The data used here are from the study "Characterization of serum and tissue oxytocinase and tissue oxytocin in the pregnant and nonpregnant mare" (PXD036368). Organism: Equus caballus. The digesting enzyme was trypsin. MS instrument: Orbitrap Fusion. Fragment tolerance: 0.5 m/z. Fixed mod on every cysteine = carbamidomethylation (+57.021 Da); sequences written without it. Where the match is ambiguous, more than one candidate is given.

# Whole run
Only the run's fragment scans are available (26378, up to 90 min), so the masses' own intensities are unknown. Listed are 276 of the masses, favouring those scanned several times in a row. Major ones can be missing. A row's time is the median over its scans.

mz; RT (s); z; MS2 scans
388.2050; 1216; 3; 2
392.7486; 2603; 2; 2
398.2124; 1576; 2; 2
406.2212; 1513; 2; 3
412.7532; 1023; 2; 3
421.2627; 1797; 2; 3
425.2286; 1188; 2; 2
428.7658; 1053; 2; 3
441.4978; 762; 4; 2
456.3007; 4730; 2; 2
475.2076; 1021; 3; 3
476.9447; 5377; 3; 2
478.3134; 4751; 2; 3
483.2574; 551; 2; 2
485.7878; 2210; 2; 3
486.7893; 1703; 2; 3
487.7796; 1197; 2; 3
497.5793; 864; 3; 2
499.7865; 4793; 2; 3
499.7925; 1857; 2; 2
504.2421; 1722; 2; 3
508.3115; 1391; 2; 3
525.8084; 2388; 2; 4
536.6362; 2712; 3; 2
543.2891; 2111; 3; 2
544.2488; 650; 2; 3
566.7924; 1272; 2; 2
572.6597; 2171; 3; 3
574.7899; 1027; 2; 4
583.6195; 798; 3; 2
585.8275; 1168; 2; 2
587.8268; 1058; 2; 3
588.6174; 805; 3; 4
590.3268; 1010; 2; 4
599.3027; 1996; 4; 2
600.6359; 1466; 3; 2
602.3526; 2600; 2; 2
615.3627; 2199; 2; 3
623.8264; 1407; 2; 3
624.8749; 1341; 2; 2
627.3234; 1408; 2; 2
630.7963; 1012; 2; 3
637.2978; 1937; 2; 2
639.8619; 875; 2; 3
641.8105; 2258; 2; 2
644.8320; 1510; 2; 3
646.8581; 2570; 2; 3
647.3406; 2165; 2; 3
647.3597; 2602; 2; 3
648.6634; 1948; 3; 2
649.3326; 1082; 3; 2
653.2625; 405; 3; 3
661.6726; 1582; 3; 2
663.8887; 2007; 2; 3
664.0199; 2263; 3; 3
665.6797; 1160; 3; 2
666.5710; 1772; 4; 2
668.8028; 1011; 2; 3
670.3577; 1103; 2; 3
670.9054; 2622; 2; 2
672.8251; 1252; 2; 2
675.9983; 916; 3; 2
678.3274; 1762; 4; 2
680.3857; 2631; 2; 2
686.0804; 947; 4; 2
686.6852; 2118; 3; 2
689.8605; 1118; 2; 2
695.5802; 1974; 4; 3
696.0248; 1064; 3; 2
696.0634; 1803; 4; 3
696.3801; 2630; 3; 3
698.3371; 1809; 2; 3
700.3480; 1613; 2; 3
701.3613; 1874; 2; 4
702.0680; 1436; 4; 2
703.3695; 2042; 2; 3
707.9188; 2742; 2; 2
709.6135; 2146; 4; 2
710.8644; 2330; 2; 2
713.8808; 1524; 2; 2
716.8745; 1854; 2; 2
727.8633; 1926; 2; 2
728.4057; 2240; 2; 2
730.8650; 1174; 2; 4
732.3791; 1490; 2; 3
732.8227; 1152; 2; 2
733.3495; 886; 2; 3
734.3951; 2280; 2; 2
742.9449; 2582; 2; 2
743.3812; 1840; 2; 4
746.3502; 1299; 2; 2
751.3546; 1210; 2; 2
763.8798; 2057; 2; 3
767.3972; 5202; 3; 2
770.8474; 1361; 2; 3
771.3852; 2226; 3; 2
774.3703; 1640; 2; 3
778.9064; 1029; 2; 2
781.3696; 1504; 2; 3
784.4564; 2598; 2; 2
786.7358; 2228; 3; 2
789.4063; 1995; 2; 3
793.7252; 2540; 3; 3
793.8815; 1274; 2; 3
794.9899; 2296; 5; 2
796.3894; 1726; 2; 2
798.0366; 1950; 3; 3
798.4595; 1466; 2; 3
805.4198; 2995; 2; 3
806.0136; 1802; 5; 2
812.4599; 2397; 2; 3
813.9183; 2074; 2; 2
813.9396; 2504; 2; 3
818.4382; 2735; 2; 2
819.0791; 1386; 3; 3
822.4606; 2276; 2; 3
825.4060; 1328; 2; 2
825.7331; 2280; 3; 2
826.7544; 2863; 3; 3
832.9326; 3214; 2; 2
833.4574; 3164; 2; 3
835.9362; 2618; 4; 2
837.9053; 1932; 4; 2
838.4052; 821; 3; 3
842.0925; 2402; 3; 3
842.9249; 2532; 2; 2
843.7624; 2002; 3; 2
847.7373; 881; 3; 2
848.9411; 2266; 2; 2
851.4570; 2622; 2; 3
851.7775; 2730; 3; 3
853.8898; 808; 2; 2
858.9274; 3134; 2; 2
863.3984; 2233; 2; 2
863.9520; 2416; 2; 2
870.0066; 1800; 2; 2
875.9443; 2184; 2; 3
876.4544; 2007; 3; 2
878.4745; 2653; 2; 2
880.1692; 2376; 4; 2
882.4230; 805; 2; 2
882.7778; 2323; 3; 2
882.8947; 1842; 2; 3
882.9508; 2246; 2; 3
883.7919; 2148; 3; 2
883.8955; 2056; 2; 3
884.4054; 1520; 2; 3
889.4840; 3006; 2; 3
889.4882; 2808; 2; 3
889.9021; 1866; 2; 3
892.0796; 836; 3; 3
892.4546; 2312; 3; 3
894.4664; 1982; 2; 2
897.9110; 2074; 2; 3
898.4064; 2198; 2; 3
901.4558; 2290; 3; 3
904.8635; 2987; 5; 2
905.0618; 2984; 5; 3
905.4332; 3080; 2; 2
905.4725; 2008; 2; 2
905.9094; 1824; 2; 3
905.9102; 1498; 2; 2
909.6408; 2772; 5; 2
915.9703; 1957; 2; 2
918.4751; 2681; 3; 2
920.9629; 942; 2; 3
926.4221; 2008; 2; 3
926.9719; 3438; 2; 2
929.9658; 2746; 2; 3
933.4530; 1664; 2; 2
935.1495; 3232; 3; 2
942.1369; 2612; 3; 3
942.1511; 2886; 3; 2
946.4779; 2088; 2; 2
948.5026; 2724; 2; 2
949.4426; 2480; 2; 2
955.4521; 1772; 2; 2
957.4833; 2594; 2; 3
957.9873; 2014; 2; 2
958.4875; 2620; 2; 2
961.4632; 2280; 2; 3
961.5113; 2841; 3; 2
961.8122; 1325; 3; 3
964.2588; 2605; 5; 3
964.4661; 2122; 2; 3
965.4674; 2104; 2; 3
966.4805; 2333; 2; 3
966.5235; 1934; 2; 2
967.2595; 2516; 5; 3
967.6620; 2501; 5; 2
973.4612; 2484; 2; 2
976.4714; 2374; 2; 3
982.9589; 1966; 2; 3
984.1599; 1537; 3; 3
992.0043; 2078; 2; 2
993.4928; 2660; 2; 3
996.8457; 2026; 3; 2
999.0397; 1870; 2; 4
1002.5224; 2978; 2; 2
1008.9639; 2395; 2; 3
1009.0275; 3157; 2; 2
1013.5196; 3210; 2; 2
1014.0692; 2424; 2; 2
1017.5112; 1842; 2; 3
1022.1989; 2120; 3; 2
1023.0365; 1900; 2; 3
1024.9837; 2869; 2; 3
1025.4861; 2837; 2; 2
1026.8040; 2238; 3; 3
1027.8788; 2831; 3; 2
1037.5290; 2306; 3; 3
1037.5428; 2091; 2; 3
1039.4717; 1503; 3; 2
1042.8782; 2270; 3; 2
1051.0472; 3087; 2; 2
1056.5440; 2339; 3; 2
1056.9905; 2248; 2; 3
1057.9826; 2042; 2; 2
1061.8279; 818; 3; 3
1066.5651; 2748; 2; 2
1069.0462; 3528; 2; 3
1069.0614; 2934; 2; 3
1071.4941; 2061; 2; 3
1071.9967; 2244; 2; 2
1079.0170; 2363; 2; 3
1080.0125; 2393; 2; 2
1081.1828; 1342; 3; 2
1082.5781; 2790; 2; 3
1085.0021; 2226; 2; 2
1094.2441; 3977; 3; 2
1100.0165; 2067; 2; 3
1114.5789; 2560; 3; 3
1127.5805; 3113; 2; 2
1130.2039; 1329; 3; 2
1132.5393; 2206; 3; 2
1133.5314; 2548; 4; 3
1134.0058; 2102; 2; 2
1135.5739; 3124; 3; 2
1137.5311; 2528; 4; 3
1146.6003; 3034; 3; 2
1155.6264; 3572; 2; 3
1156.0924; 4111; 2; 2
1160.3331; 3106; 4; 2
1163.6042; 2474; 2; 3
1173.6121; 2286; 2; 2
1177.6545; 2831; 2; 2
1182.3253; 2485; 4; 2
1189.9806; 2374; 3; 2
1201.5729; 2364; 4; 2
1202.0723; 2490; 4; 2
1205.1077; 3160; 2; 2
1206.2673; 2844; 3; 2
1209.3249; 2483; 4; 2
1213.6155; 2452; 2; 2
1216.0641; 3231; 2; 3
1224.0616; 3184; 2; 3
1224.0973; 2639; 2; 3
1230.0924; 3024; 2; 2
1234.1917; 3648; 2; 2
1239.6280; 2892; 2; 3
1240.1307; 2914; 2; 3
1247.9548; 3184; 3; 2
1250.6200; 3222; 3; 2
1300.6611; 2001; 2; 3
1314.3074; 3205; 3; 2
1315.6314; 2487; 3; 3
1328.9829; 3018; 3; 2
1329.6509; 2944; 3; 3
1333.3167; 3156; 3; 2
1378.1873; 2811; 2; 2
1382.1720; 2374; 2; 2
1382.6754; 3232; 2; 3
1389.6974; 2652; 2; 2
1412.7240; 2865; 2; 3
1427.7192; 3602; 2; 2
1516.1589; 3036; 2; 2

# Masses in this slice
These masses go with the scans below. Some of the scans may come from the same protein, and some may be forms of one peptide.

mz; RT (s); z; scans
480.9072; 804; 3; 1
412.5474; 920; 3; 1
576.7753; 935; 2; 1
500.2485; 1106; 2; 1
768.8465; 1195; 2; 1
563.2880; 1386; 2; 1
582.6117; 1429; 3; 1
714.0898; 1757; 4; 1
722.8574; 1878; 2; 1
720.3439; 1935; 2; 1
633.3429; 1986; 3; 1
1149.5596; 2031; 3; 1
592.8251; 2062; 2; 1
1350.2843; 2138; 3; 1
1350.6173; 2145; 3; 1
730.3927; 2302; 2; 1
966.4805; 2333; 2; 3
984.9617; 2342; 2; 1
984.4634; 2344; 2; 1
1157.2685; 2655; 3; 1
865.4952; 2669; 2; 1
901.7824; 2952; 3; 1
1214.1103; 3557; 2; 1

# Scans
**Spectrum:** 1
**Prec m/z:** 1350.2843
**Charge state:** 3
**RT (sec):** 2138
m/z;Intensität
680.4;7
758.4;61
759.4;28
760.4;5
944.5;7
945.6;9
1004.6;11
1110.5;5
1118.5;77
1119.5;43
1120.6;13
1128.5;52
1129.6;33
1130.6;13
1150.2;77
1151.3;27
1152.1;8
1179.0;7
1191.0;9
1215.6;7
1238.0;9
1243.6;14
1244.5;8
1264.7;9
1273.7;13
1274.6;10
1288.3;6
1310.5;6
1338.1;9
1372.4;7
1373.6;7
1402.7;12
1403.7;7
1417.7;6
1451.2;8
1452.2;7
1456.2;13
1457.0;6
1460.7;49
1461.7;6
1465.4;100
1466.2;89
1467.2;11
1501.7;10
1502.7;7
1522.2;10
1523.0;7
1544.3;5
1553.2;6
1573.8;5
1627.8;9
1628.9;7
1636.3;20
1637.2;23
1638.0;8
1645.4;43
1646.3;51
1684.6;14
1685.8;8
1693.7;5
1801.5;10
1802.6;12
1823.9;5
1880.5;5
Leading candidate: IVQHTTPNLNPPSYEYDQEM(+15.99)TAEEDPSWPSTALNR picked at isotope +2
Assignment confidence: 70%
Runners-up: IVQHTTPNLNPP(+15.99)SYEYDQEMTAEEDPSWPSTALNR picked at isotope +2 10%; IVQHTTPNLNP(+15.99)PSYEYDQEMTAEEDPSWPSTALNR picked at isotope +2 5%
From: Lactase/phlorizin hydrolase (LCT, F7A389)
Explained peaks (top candidate): 680.4: b6, 758.4: y7, 944.5: y8, 1004.6: b9, 1110.5: y10-H2O, 1118.5: b10, 1119.5: b10 13C, 1128.5: y10, 1129.6: y10 13C, 1215.6: b11, 1238.0: b21(2+), 1243.6: y11, 1244.5: y11 13C, 1264.7: b22-H2O(2+), 1273.7: b22(2+), 1338.1: b23(2+), 1402.7: b24(2+), 1451.2: b25-H2O(2+), 1456.2: y25-H2O(2+), 1465.4: y25(2+), 1501.7: y13, 1502.7: y13 13C, 1522.2: y26(2+), 1645.4: b28(2+), 1684.6: y29(2+) or b29-H2O(2+), 1693.7: b29(2+)

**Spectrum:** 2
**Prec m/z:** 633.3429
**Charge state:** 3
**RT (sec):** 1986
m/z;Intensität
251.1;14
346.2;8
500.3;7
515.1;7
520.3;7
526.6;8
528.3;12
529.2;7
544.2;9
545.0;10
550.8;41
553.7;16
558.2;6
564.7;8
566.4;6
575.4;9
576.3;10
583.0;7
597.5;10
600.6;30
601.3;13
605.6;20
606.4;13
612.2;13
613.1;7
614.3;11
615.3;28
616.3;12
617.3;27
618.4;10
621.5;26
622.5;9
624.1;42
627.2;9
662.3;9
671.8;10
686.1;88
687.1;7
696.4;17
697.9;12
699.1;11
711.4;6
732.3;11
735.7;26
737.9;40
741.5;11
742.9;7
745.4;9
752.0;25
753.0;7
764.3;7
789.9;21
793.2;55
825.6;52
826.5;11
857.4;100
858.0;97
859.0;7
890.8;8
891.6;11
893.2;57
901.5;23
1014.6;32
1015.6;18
Leading candidate: IAEDVVALQNLGVTHYR
Assignment confidence: 99%
From: Lactase/phlorizin hydrolase (LCT, F7A389)
Explained peaks: 500.3: a5, 528.3: b5, 544.2: y9(2+), 558.2: y4-H2O, 576.3: y4, 601.3: y10(2+), 662.3: b13(2+), 686.1: y12(2+), 732.3: y6, 735.7: y13(2+), 793.2: y14(2+), 857.4: y15(2+), 893.2: y16(2+)

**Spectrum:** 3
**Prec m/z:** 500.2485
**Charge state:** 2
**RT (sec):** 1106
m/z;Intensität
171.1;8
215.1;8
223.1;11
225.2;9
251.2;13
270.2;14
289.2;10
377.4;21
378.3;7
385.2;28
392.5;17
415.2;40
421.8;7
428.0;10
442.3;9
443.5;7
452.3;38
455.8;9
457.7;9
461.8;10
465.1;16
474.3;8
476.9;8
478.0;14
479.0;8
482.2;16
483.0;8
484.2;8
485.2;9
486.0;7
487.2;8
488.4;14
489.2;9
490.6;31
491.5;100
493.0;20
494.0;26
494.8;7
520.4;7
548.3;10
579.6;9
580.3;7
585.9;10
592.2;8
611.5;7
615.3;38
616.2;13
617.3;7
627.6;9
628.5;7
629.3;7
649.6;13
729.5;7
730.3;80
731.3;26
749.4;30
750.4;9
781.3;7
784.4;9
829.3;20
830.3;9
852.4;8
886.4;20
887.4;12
Leading candidate: LGVDYYNR
Assignment confidence: 99%
From: Lactase/phlorizin hydrolase (LCT, F7A389)
Explained peaks: 171.1: b2, 270.2: b3, 289.2: y2, 385.2: b4, 415.2: y6(2+), 452.3: y3, 491.5: precursor-H2O(2+), 548.3: b5, 615.3: y4, 616.2: y4 13C, 730.3: y5, 731.3: y5 13C, 829.3: y6, 830.3: y6 13C, 886.4: y7, 887.4: y7 13C

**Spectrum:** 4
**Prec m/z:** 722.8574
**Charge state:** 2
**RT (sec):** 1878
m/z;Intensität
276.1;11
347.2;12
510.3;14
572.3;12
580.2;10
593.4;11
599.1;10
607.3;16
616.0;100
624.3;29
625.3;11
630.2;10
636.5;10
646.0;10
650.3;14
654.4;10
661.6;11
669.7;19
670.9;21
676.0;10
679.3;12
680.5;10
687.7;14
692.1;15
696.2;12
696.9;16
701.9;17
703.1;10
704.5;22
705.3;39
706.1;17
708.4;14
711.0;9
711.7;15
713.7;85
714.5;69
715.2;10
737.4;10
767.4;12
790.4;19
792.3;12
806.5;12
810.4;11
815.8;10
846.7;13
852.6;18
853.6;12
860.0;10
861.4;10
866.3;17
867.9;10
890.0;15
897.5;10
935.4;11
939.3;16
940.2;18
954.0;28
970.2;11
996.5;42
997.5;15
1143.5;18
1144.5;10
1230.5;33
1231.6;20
Leading candidate: TLSFGSDLNYATR
Assignment confidence: 99%
From: Eukaryotic translation initiation factor 3 subunit A (EIF3A, A0A9L0TM71)
Explained peaks: 276.1: y2, 347.2: y3, 510.3: y4, 572.3: y10(2+), 593.4: b6, 616.0: y11(2+), 624.3: y5, 625.3: y5 13C, 708.4: b7, 713.7: precursor-H2O(2+), 737.4: y6, 935.4: b9, 939.3: y8, 996.5: y9, 997.5: y9 13C, 1143.5: y10, 1144.5: y10 13C, 1230.5: y11, 1231.6: y11 13C

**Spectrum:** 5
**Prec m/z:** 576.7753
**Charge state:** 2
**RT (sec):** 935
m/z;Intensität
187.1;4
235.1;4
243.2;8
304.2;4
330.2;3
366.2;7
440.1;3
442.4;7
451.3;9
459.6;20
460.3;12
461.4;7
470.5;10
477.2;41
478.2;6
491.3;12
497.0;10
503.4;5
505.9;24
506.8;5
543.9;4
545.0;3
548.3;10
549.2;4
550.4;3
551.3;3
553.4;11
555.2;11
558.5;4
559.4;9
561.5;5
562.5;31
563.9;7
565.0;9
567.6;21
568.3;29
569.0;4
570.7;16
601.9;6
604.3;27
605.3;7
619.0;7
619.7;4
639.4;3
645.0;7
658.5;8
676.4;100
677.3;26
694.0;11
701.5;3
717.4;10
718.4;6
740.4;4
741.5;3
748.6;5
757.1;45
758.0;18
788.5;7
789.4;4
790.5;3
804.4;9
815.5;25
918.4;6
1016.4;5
Leading candidate: FSNQPQFER
Assignment confidence: 99%
From: Lactase/phlorizin hydrolase (LCT, F7A389)
Explained peaks: 235.1: b2, 304.2: y2, 451.3: y3, 477.2: b4, 478.2: b4 13C, 503.4: y8(2+), 567.6: precursor-H2O(2+), 658.5: y5-H2O, 676.4: y5, 677.3: y5 13C, 804.4: y6, 918.4: y7

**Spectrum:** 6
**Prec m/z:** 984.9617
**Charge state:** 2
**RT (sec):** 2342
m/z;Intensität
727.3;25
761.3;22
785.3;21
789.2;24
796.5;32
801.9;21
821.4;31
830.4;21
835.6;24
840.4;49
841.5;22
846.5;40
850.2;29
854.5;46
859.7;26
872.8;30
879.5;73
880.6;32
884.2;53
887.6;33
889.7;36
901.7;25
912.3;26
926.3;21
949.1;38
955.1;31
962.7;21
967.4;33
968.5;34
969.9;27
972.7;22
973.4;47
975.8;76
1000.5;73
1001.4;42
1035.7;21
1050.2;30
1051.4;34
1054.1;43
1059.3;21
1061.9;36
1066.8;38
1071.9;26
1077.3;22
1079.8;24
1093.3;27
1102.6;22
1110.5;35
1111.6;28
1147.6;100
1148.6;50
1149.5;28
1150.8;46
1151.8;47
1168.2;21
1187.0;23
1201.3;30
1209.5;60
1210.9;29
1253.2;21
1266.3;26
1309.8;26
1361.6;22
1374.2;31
Leading candidate: YISATADVFCLNTYSSR picked at isotope +1
Assignment confidence: 80%
From: Lactase/phlorizin hydrolase (LCT, F7A389), if the peptide is right
Explained peaks: 727.3: y6, 821.4: b8, 840.4: y7, 841.5: y7 13C, 846.5: y15(2+), 968.5: b9, 975.8: precursor-H2O(2+), 1000.5: y8, 1001.4: y8 13C, 1147.6: y9, 1148.6: y9 13C, 1361.6: y11

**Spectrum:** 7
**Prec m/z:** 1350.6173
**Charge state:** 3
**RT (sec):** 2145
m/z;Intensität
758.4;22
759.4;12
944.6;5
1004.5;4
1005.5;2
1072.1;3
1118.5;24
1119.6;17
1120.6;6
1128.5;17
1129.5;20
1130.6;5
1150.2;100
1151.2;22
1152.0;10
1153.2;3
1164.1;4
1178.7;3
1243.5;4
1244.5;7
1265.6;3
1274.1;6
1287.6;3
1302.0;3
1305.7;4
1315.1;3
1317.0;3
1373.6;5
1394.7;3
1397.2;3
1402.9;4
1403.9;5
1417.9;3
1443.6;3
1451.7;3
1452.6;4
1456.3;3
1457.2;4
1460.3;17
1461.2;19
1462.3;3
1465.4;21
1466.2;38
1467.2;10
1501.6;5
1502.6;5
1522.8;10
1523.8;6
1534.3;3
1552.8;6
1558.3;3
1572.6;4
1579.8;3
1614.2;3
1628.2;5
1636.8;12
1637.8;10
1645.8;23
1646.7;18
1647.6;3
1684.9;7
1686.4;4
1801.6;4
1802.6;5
Leading candidate: IVQHTTPNLN(+0.98)PPSYEYDQEM(+15.99)TAEEDPSWPSTALNR picked at isotope +2
Assignment confidence: 60%
Runners-up: IVQHTTPN(+0.98)LNPPSYEYDQEM(+15.99)TAEEDPSWPSTALNR picked at isotope +2 15%; IVQHTTPNLNPPSYEYDQ(+0.98)EM(+15.99)TAEEDPSWPSTALNR picked at isotope +2 10%
From: Lactase/phlorizin hydrolase (LCT, F7A389)
Explained peaks (top candidate): 758.4: y7, 944.6: y8, 1004.5: b9, 1005.5: b9 13C, 1128.5: y10, 1178.7: y20(2+), 1243.5: y11, 1274.1: b22(2+), 1465.4: y25(2+), 1501.6: y13, 1502.6: y13 13C, 1522.8: y26(2+), 1552.8: b27(2+), 1572.6: y14, 1645.8: b28(2+), 1684.9: y29(2+)

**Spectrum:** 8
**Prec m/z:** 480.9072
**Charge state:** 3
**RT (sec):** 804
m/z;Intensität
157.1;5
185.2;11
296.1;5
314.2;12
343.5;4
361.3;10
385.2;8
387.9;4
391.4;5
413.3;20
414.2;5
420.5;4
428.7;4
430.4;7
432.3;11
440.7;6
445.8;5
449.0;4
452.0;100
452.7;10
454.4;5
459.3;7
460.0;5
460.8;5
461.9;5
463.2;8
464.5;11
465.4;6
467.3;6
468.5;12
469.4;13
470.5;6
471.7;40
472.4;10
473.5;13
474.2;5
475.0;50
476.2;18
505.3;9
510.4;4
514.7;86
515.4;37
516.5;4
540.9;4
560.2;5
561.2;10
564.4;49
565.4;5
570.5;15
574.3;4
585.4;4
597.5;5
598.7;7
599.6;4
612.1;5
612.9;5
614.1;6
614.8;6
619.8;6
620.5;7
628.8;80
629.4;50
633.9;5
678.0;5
Leading candidate: SPEVPRDVEAADR
Assignment confidence: 99%
From: Lactase/phlorizin hydrolase (LCT, F7A389)
Explained peaks: 185.2: b2, 314.2: b3, 361.3: y3, 385.2: a4, 413.3: b4, 432.3: y4, 440.7: b8(2+), 452.0: y12(3+), 475.0: precursor-H2O(3+), 505.3: b9(2+), 514.7: y9(2+), 561.2: y5, 564.4: y10(2+), 628.8: y11(2+)

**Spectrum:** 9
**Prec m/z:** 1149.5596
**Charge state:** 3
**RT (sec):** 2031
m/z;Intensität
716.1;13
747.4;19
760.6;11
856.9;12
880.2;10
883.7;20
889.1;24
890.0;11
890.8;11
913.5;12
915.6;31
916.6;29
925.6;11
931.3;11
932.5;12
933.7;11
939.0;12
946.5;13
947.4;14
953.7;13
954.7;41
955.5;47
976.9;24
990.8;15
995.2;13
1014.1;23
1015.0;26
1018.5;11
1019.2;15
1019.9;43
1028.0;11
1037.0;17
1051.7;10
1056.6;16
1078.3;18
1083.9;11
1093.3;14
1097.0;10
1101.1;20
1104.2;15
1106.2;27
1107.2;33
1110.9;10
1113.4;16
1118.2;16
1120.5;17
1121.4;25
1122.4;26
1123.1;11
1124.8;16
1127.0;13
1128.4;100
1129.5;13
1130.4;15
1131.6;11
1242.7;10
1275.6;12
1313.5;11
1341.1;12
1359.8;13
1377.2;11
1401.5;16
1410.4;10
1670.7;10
Leading candidate: TLSFGSDLNYATREDAPIGPHLQSM(+15.99)PSEQIR
Assignment confidence: 60%
From: Eukaryotic translation initiation factor 3 subunit A (EIF3A, A0A9L0TM71), if the peptide is right
Explained peaks: 889.1: y16(2+), 1122.4: b21(2+), 1242.7: b23(2+), 1313.5: y23(2+), 1359.8: b25(2+), 1670.7: b15

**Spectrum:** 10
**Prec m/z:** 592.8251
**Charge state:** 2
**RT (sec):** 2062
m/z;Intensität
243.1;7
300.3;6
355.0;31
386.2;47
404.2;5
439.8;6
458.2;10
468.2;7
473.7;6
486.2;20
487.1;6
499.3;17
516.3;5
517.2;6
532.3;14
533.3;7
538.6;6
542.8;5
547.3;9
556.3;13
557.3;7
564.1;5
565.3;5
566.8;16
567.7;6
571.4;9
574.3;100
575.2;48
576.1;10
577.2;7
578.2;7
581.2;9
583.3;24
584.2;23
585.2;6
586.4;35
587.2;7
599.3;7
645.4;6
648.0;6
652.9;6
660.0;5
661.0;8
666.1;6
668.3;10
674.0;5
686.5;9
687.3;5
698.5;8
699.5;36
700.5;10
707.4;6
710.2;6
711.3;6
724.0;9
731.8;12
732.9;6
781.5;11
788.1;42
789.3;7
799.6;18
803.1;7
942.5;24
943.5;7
Leading candidate: IEGWLSIPNR
Assignment confidence: 99%
From: Rho-associated protein kinase (ROCK1, F6XUQ9)
Explained peaks: 243.1: b2, 300.3: b3, 386.2: y3, 458.2: a4, 468.2: b4-H2O, 486.2: b4, 487.1: b4 13C, 499.3: y4, 571.4: a5, 586.4: y5, 587.2: y5 13C, 599.3: b5, 668.3: b6-H2O, 686.5: b6, 699.5: y6, 700.5: y6 13C, 781.5: b7-H2O, 799.6: b7, 942.5: y8, 943.5: y8 13C

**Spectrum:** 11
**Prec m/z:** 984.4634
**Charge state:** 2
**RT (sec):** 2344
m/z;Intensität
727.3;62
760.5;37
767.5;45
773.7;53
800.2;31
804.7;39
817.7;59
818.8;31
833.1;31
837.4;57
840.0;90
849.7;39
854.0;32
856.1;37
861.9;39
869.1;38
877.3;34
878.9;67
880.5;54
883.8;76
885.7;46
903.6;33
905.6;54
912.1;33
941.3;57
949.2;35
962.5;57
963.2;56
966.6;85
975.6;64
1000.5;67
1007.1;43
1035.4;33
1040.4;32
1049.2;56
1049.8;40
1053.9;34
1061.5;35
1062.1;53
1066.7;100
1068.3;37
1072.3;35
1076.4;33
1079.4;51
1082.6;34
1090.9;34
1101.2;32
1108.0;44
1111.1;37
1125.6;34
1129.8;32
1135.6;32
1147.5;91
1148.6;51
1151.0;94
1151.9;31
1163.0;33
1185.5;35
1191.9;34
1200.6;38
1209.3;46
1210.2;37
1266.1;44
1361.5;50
Leading candidate: YISATADVFCLNTYSSR
Assignment confidence: 90%
From: Lactase/phlorizin hydrolase (LCT, F7A389)
Explained peaks: 727.3: y6, 975.6: precursor-H2O(2+), 1000.5: y8, 1147.5: y9, 1148.6: y9 13C, 1361.5: y11

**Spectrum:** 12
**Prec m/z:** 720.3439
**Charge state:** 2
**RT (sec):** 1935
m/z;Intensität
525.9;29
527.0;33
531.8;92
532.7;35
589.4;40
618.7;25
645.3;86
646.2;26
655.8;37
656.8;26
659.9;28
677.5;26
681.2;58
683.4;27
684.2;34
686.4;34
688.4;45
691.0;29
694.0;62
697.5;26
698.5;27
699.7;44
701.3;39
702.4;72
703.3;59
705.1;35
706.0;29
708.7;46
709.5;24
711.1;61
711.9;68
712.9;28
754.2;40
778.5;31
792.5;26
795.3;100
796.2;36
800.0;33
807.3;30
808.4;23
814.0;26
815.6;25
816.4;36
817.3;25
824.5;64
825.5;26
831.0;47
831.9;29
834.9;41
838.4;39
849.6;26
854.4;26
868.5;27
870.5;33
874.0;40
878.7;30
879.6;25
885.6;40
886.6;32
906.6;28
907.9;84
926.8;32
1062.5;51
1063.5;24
Leading candidate: DFDPAVTEYVQR
Assignment confidence: 90%
From: Fructose-1,6-bisphosphatase 1 (FBP1, A0A3Q2H071)
Explained peaks: 531.8: y9(2+), 589.4: y10(2+), 645.3: b6, 646.2: b6 13C, 795.3: y6, 796.2: y6 13C, 1062.5: y9, 1063.5: y9 13C

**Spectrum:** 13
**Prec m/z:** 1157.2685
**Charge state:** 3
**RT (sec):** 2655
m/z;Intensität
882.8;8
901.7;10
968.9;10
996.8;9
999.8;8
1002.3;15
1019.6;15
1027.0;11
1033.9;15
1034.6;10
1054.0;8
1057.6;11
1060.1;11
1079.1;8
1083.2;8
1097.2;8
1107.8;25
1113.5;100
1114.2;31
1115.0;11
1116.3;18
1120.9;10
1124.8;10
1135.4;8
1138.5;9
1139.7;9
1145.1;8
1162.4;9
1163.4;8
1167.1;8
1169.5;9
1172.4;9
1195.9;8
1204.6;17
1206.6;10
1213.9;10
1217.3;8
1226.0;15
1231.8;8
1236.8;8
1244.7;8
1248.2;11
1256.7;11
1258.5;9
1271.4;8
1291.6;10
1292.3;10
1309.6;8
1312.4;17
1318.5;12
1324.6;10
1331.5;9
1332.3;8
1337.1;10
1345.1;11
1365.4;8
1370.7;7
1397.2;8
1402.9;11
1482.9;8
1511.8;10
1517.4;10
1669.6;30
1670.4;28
Leading candidate: not identified

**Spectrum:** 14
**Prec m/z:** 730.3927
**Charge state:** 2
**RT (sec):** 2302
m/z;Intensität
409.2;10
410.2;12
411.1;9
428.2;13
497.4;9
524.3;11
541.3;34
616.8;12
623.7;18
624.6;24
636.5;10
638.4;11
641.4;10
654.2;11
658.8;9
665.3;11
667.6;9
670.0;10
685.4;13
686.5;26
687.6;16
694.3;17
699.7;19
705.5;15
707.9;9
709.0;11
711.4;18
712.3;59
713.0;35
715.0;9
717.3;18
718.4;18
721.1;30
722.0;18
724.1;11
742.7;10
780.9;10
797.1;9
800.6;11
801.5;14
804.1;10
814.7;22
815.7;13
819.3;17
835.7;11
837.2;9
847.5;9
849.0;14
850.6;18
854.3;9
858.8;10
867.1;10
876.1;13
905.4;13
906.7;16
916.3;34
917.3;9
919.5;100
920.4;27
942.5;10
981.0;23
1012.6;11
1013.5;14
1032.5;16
Leading candidate: LANELPDLFQTAK
Assignment confidence: 60%
From: Tight junction protein 2 (TJP2, A0A3Q2HXA2), if the peptide is right
Explained peaks: 410.2: b4-H2O, 428.2: b4, 524.3: b5-NH3, 541.3: b5, 638.4: b6 or y11(2+), 919.5: y8, 920.4: y8 13C, 1013.5: b9, 1032.5: y9

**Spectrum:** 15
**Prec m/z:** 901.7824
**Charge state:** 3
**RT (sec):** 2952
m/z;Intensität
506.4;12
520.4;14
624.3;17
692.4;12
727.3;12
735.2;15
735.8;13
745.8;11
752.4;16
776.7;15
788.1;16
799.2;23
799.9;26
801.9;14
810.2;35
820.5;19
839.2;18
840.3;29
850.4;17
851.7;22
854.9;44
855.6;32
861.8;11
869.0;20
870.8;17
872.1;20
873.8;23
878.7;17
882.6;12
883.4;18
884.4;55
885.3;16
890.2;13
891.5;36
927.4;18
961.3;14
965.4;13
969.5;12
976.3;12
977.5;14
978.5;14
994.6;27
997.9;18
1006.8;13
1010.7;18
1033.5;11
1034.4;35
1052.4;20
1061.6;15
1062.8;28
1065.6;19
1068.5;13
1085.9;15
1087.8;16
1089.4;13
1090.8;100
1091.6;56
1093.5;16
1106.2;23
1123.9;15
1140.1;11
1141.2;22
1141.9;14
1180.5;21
Leading candidate: FFQVDENIIKPEQEFFTAPFEK
Assignment confidence: 90%
From: Anoctamin (ANO6, A0A9L0S1N2)
Explained peaks: 520.4: y4, 692.4: y6, 839.2: y7, 855.6: y14(2+), 969.5: y16(2+) or y8-NH3, 1006.8: b16(2+), 1034.4: y17(2+), 1141.2: y19(2+) or b19(2+)

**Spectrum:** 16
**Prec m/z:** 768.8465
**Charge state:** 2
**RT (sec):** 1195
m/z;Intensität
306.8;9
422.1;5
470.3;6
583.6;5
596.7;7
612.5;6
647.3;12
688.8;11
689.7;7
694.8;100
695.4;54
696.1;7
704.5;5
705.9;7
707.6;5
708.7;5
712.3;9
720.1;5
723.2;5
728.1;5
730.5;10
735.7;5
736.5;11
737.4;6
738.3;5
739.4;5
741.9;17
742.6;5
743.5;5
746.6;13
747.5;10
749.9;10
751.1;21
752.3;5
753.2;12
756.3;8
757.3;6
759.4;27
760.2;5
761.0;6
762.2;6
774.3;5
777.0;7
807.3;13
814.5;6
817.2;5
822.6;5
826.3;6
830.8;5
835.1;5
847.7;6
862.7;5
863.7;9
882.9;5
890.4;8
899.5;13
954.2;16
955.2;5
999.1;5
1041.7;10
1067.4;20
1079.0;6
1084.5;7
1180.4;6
Leading candidate: IGGEIIM(+15.99)CPQCDK
Assignment confidence: 90%
From: Anoctamin (ANO6, A0A9L0S1N2)
Explained peaks: 422.1: y3, 470.3: b5, 647.3: y5, 712.3: y12(2+) or b7-H2O, 730.5: b7, 807.3: y6, 890.4: b8, 954.2: y7, 955.2: y7 13C, 1067.4: y8

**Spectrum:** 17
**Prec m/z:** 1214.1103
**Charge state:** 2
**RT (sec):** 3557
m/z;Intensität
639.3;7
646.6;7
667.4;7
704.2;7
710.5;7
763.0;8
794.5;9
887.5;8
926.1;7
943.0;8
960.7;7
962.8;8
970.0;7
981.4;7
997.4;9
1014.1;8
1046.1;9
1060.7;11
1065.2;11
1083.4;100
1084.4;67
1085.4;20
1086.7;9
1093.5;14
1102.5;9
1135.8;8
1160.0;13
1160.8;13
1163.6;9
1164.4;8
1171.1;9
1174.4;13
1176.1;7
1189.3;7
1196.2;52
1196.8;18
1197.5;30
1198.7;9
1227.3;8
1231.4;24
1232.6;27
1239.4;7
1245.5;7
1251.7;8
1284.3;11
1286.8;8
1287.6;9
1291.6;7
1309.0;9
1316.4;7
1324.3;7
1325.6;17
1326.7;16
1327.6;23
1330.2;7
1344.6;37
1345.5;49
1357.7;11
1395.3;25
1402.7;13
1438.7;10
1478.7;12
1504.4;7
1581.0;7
Leading candidate: TGVEVLFNELEIPVEEYSFGR
Assignment confidence: 90%
From: Unconventional myosin-Ib (MYO1B, A0A3Q2LKU9)
Explained peaks: 887.5: y7, 1083.4: y9, 1084.4: y9 13C, 1102.5: b10, 1163.6: y20(2+), 1196.2: y10, 1231.4: b11, 1325.6: y11, 1327.6: b12-NH3, 1344.6: b12, 1438.7: y12

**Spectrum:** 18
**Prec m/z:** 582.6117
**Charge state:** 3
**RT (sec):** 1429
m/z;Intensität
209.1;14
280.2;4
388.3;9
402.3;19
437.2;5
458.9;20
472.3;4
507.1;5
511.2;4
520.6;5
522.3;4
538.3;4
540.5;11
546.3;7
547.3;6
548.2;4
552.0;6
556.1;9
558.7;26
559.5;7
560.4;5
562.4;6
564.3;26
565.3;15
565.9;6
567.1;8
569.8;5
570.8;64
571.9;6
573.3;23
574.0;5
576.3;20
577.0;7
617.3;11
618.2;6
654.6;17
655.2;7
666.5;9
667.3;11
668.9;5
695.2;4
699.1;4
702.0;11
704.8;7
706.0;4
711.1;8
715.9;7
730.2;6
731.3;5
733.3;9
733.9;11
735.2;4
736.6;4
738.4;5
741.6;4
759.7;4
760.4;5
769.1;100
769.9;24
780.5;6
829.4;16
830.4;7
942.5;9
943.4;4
Leading candidate: AHAEAWHLYNDVYR picked at isotope +1
Assignment confidence: 99%
From: Lactase/phlorizin hydrolase (LCT, F7A389)
Explained peaks: 209.1: b2, 280.2: b3, 402.3: b7(2+), 437.2: y3, 458.9: b8(2+), 540.5: y8(2+) or b9(2+), 558.7: y13(3+), 576.3: precursor-H2O(3+), 666.5: y5 or b6, 668.9: y10(2+), 733.3: y11(2+), 769.1: y12(2+), 829.4: y6, 830.4: y6 13C, 942.5: y7, 943.4: y7 13C

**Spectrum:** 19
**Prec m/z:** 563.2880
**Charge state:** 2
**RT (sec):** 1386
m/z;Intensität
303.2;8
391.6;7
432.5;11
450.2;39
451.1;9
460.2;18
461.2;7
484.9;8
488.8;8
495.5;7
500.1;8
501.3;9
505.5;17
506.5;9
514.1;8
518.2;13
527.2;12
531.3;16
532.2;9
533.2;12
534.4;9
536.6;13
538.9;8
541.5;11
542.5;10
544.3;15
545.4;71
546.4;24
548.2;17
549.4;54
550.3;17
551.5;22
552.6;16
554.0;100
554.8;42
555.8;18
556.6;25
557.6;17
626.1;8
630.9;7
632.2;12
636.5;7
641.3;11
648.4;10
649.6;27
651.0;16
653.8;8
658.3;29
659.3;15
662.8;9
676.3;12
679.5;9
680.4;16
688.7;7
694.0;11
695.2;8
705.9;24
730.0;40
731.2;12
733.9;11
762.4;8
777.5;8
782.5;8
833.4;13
Leading candidate: EYANVVFQR
Assignment confidence: 99%
From: Lactase/phlorizin hydrolase (LCT, F7A389)
Explained peaks: 303.2: y2, 450.2: y3, 451.1: y3 13C, 460.2: b4-H2O, 549.4: y4, 550.3: y4 13C, 554.0: precursor-H2O(2+), 648.4: y5, 658.3: b6-H2O, 676.3: b6, 762.4: y6, 833.4: y7

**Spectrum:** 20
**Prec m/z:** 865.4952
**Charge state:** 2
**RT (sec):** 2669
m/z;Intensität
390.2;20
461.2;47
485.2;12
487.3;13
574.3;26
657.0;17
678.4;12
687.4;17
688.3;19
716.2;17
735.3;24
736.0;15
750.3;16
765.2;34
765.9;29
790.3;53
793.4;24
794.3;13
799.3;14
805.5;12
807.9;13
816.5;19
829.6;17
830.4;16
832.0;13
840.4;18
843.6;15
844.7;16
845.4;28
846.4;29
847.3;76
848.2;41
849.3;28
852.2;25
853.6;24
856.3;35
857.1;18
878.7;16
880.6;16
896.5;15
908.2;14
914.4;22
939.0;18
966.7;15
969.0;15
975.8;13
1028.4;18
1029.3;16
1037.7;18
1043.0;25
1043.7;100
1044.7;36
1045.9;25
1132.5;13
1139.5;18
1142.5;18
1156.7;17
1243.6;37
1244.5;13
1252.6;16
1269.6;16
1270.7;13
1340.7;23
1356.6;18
Leading candidate: IFLLTNNNLLLADQK
Assignment confidence: 99%
From: Unconventional myosin-Ib (MYO1B, A0A3Q2LKU9)
Explained peaks: 390.2: y3, 461.2: y4, 487.3: b4, 574.3: y5, 687.4: y6, 816.5: b7, 856.3: precursor-H2O(2+), 896.5: y8-H2O, 914.4: y8, 1028.4: y9, 1043.7: b9, 1044.7: b9 13C, 1142.5: y10, 1156.7: b10, 1243.6: y11, 1244.5: y11 13C, 1252.6: b11-NH3, 1269.6: b11, 1270.7: b11 13C, 1340.7: b12, 1356.6: y12

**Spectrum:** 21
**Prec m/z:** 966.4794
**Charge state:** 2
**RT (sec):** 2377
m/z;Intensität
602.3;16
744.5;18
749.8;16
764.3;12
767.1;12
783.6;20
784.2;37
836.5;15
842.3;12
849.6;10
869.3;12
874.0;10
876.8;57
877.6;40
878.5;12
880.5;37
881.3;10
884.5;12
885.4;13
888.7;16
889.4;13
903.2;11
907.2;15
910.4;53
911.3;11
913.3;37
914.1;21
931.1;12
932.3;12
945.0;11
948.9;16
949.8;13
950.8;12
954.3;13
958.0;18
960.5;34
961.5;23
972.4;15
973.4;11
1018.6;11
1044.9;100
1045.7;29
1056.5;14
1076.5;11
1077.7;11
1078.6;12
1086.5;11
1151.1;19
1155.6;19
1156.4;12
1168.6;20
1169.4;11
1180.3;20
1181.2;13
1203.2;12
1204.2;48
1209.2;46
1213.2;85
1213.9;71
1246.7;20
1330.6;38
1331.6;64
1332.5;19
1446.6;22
Leading candidate: GVASTADPSWPVSGSSWLK
Assignment confidence: 60%
From: Lactase/phlorizin hydrolase (LCT, F7A389), if the peptide is right
Explained peaks: 602.3: b7 or y5-H2O, 764.3: y7, 954.3: b10-H2O, 960.5: y9, 961.5: y9 13C, 972.4: b10, 973.4: b10 13C, 1168.6: b12, 1169.4: b12 13C, 1330.6: y12

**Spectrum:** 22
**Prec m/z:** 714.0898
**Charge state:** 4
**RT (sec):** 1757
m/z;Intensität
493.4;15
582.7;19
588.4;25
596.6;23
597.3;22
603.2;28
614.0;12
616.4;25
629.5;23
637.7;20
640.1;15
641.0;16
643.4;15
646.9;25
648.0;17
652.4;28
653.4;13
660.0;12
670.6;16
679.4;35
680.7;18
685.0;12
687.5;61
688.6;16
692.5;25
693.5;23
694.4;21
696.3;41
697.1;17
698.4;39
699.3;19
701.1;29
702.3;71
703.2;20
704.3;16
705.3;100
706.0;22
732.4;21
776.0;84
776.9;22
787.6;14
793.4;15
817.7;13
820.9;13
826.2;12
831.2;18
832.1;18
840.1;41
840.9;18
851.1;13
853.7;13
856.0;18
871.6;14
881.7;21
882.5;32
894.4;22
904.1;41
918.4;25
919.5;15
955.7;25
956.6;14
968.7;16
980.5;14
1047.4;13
Leading candidate: IKDM(+15.99)DLWEQQEEERITTM(+15.99)QLER
Assignment confidence: 99%
From: Eukaryotic translation initiation factor 3 subunit A (EIF3A, A0A9L0TM71)
Explained peaks: 652.4: b10(2+), 692.5: y5, 732.4: b6, 776.0: y12(2+), 793.4: y6, 840.1: y13(2+), 894.4: y7, 904.1: y14(2+), 918.4: b7, 919.5: b7 13C, 968.7: y15(2+), 980.5: b15(2+), 1047.4: b8

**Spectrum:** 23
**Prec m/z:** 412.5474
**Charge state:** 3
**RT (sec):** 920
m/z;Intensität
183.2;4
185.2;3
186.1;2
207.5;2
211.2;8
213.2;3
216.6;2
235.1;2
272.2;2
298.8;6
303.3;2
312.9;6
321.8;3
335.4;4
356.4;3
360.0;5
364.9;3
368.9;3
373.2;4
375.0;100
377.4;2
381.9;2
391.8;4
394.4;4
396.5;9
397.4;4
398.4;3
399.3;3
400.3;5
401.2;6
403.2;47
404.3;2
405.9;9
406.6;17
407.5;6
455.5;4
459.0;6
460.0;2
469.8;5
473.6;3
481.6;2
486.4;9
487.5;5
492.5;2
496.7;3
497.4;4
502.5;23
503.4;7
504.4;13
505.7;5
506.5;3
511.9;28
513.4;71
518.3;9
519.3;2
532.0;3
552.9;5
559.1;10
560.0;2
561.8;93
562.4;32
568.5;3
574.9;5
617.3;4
Leading candidate: LPSFTEEEKR
Assignment confidence: 95%
From: Lactase/phlorizin hydrolase (LCT, F7A389)
Explained peaks: 211.2: b2, 303.3: y2, 375.0: y9(3+), 396.5: y6(2+), 406.6: precursor-H2O(3+), 504.4: y8-H2O(2+), 513.4: y8(2+), 561.8: y9(2+)

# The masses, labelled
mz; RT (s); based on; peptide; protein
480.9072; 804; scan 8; SPEVPRDVEAADR; LCT
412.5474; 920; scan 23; LPSFTEEEKR; LCT
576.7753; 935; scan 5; FSNQPQFER; LCT
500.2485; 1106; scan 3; LGVDYYNR; LCT
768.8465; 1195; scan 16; IGGEIIM(+15.99)CPQCDK; ANO6
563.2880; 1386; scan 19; EYANVVFQR; LCT
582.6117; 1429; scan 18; AHAEAWHLYNDVYR picked at isotope +1; LCT
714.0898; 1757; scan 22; IKDM(+15.99)DLWEQQEEERITTM(+15.99)QLER; EIF3A
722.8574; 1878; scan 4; TLSFGSDLNYATR; EIF3A
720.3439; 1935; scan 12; DFDPAVTEYVQR; FBP1
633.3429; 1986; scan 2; IAEDVVALQNLGVTHYR; LCT
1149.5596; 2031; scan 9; TLSFGSDLNYATREDAPIGPHLQSM(+15.99)PSEQIR (uncertain); EIF3A, if the peptide is right
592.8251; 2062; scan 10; IEGWLSIPNR; ROCK1
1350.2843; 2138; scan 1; IVQHTTPNLNPPSYEYDQEM(+15.99)TAEEDPSWPSTALNR picked at isotope +2 (site uncertain); LCT
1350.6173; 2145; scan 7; IVQHTTPNLN(+0.98)PPSYEYDQEM(+15.99)TAEEDPSWPSTALNR picked at isotope +2 (uncertain); LCT
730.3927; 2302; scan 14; LANELPDLFQTAK (uncertain); TJP2, if the peptide is right
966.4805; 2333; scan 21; GVASTADPSWPVSGSSWLK (uncertain); LCT, if the peptide is right
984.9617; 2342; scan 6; YISATADVFCLNTYSSR picked at isotope +1 (uncertain); LCT, if the peptide is right
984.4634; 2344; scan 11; YISATADVFCLNTYSSR; LCT
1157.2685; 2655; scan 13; unlabelled; -
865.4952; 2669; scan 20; IFLLTNNNLLLADQK; MYO1B
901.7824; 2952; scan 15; FFQVDENIIKPEQEFFTAPFEK; ANO6
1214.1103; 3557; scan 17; TGVEVLFNELEIPVEEYSFGR; MYO1B

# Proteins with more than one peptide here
- Scans 1, 2, 3, 5, 7, 8, 11, 18, 19 and 23: 9 peptides of Lactase/phlorizin hydrolase (LCT, F7A389). These scans cover residues 889-897, 997-1004, 1135-1147, 1188-1249, 1434-1450, 1519-1527 and 1576-1589 of its 1929 residues. Scans 6 and 21 may belong here too.
- Scans 4 and 22: 2 peptides of Eukaryotic translation initiation factor 3 subunit A (EIF3A, A0A9L0TM71). These scans cover residues 490-502 and 719-740 of its 1381 residues. Scan 9 may belong here too.
- Scans 15 and 16: 2 peptides of Anoctamin (ANO6, A0A9L0S1N2). These scans cover residues 219-240 and 393-405 of its 962 residues.
- Scans 17 and 20: 2 peptides of Unconventional myosin-Ib (MYO1B, A0A3Q2LKU9). These scans cover residues 802-822 and 1118-1132 of its 1247 residues.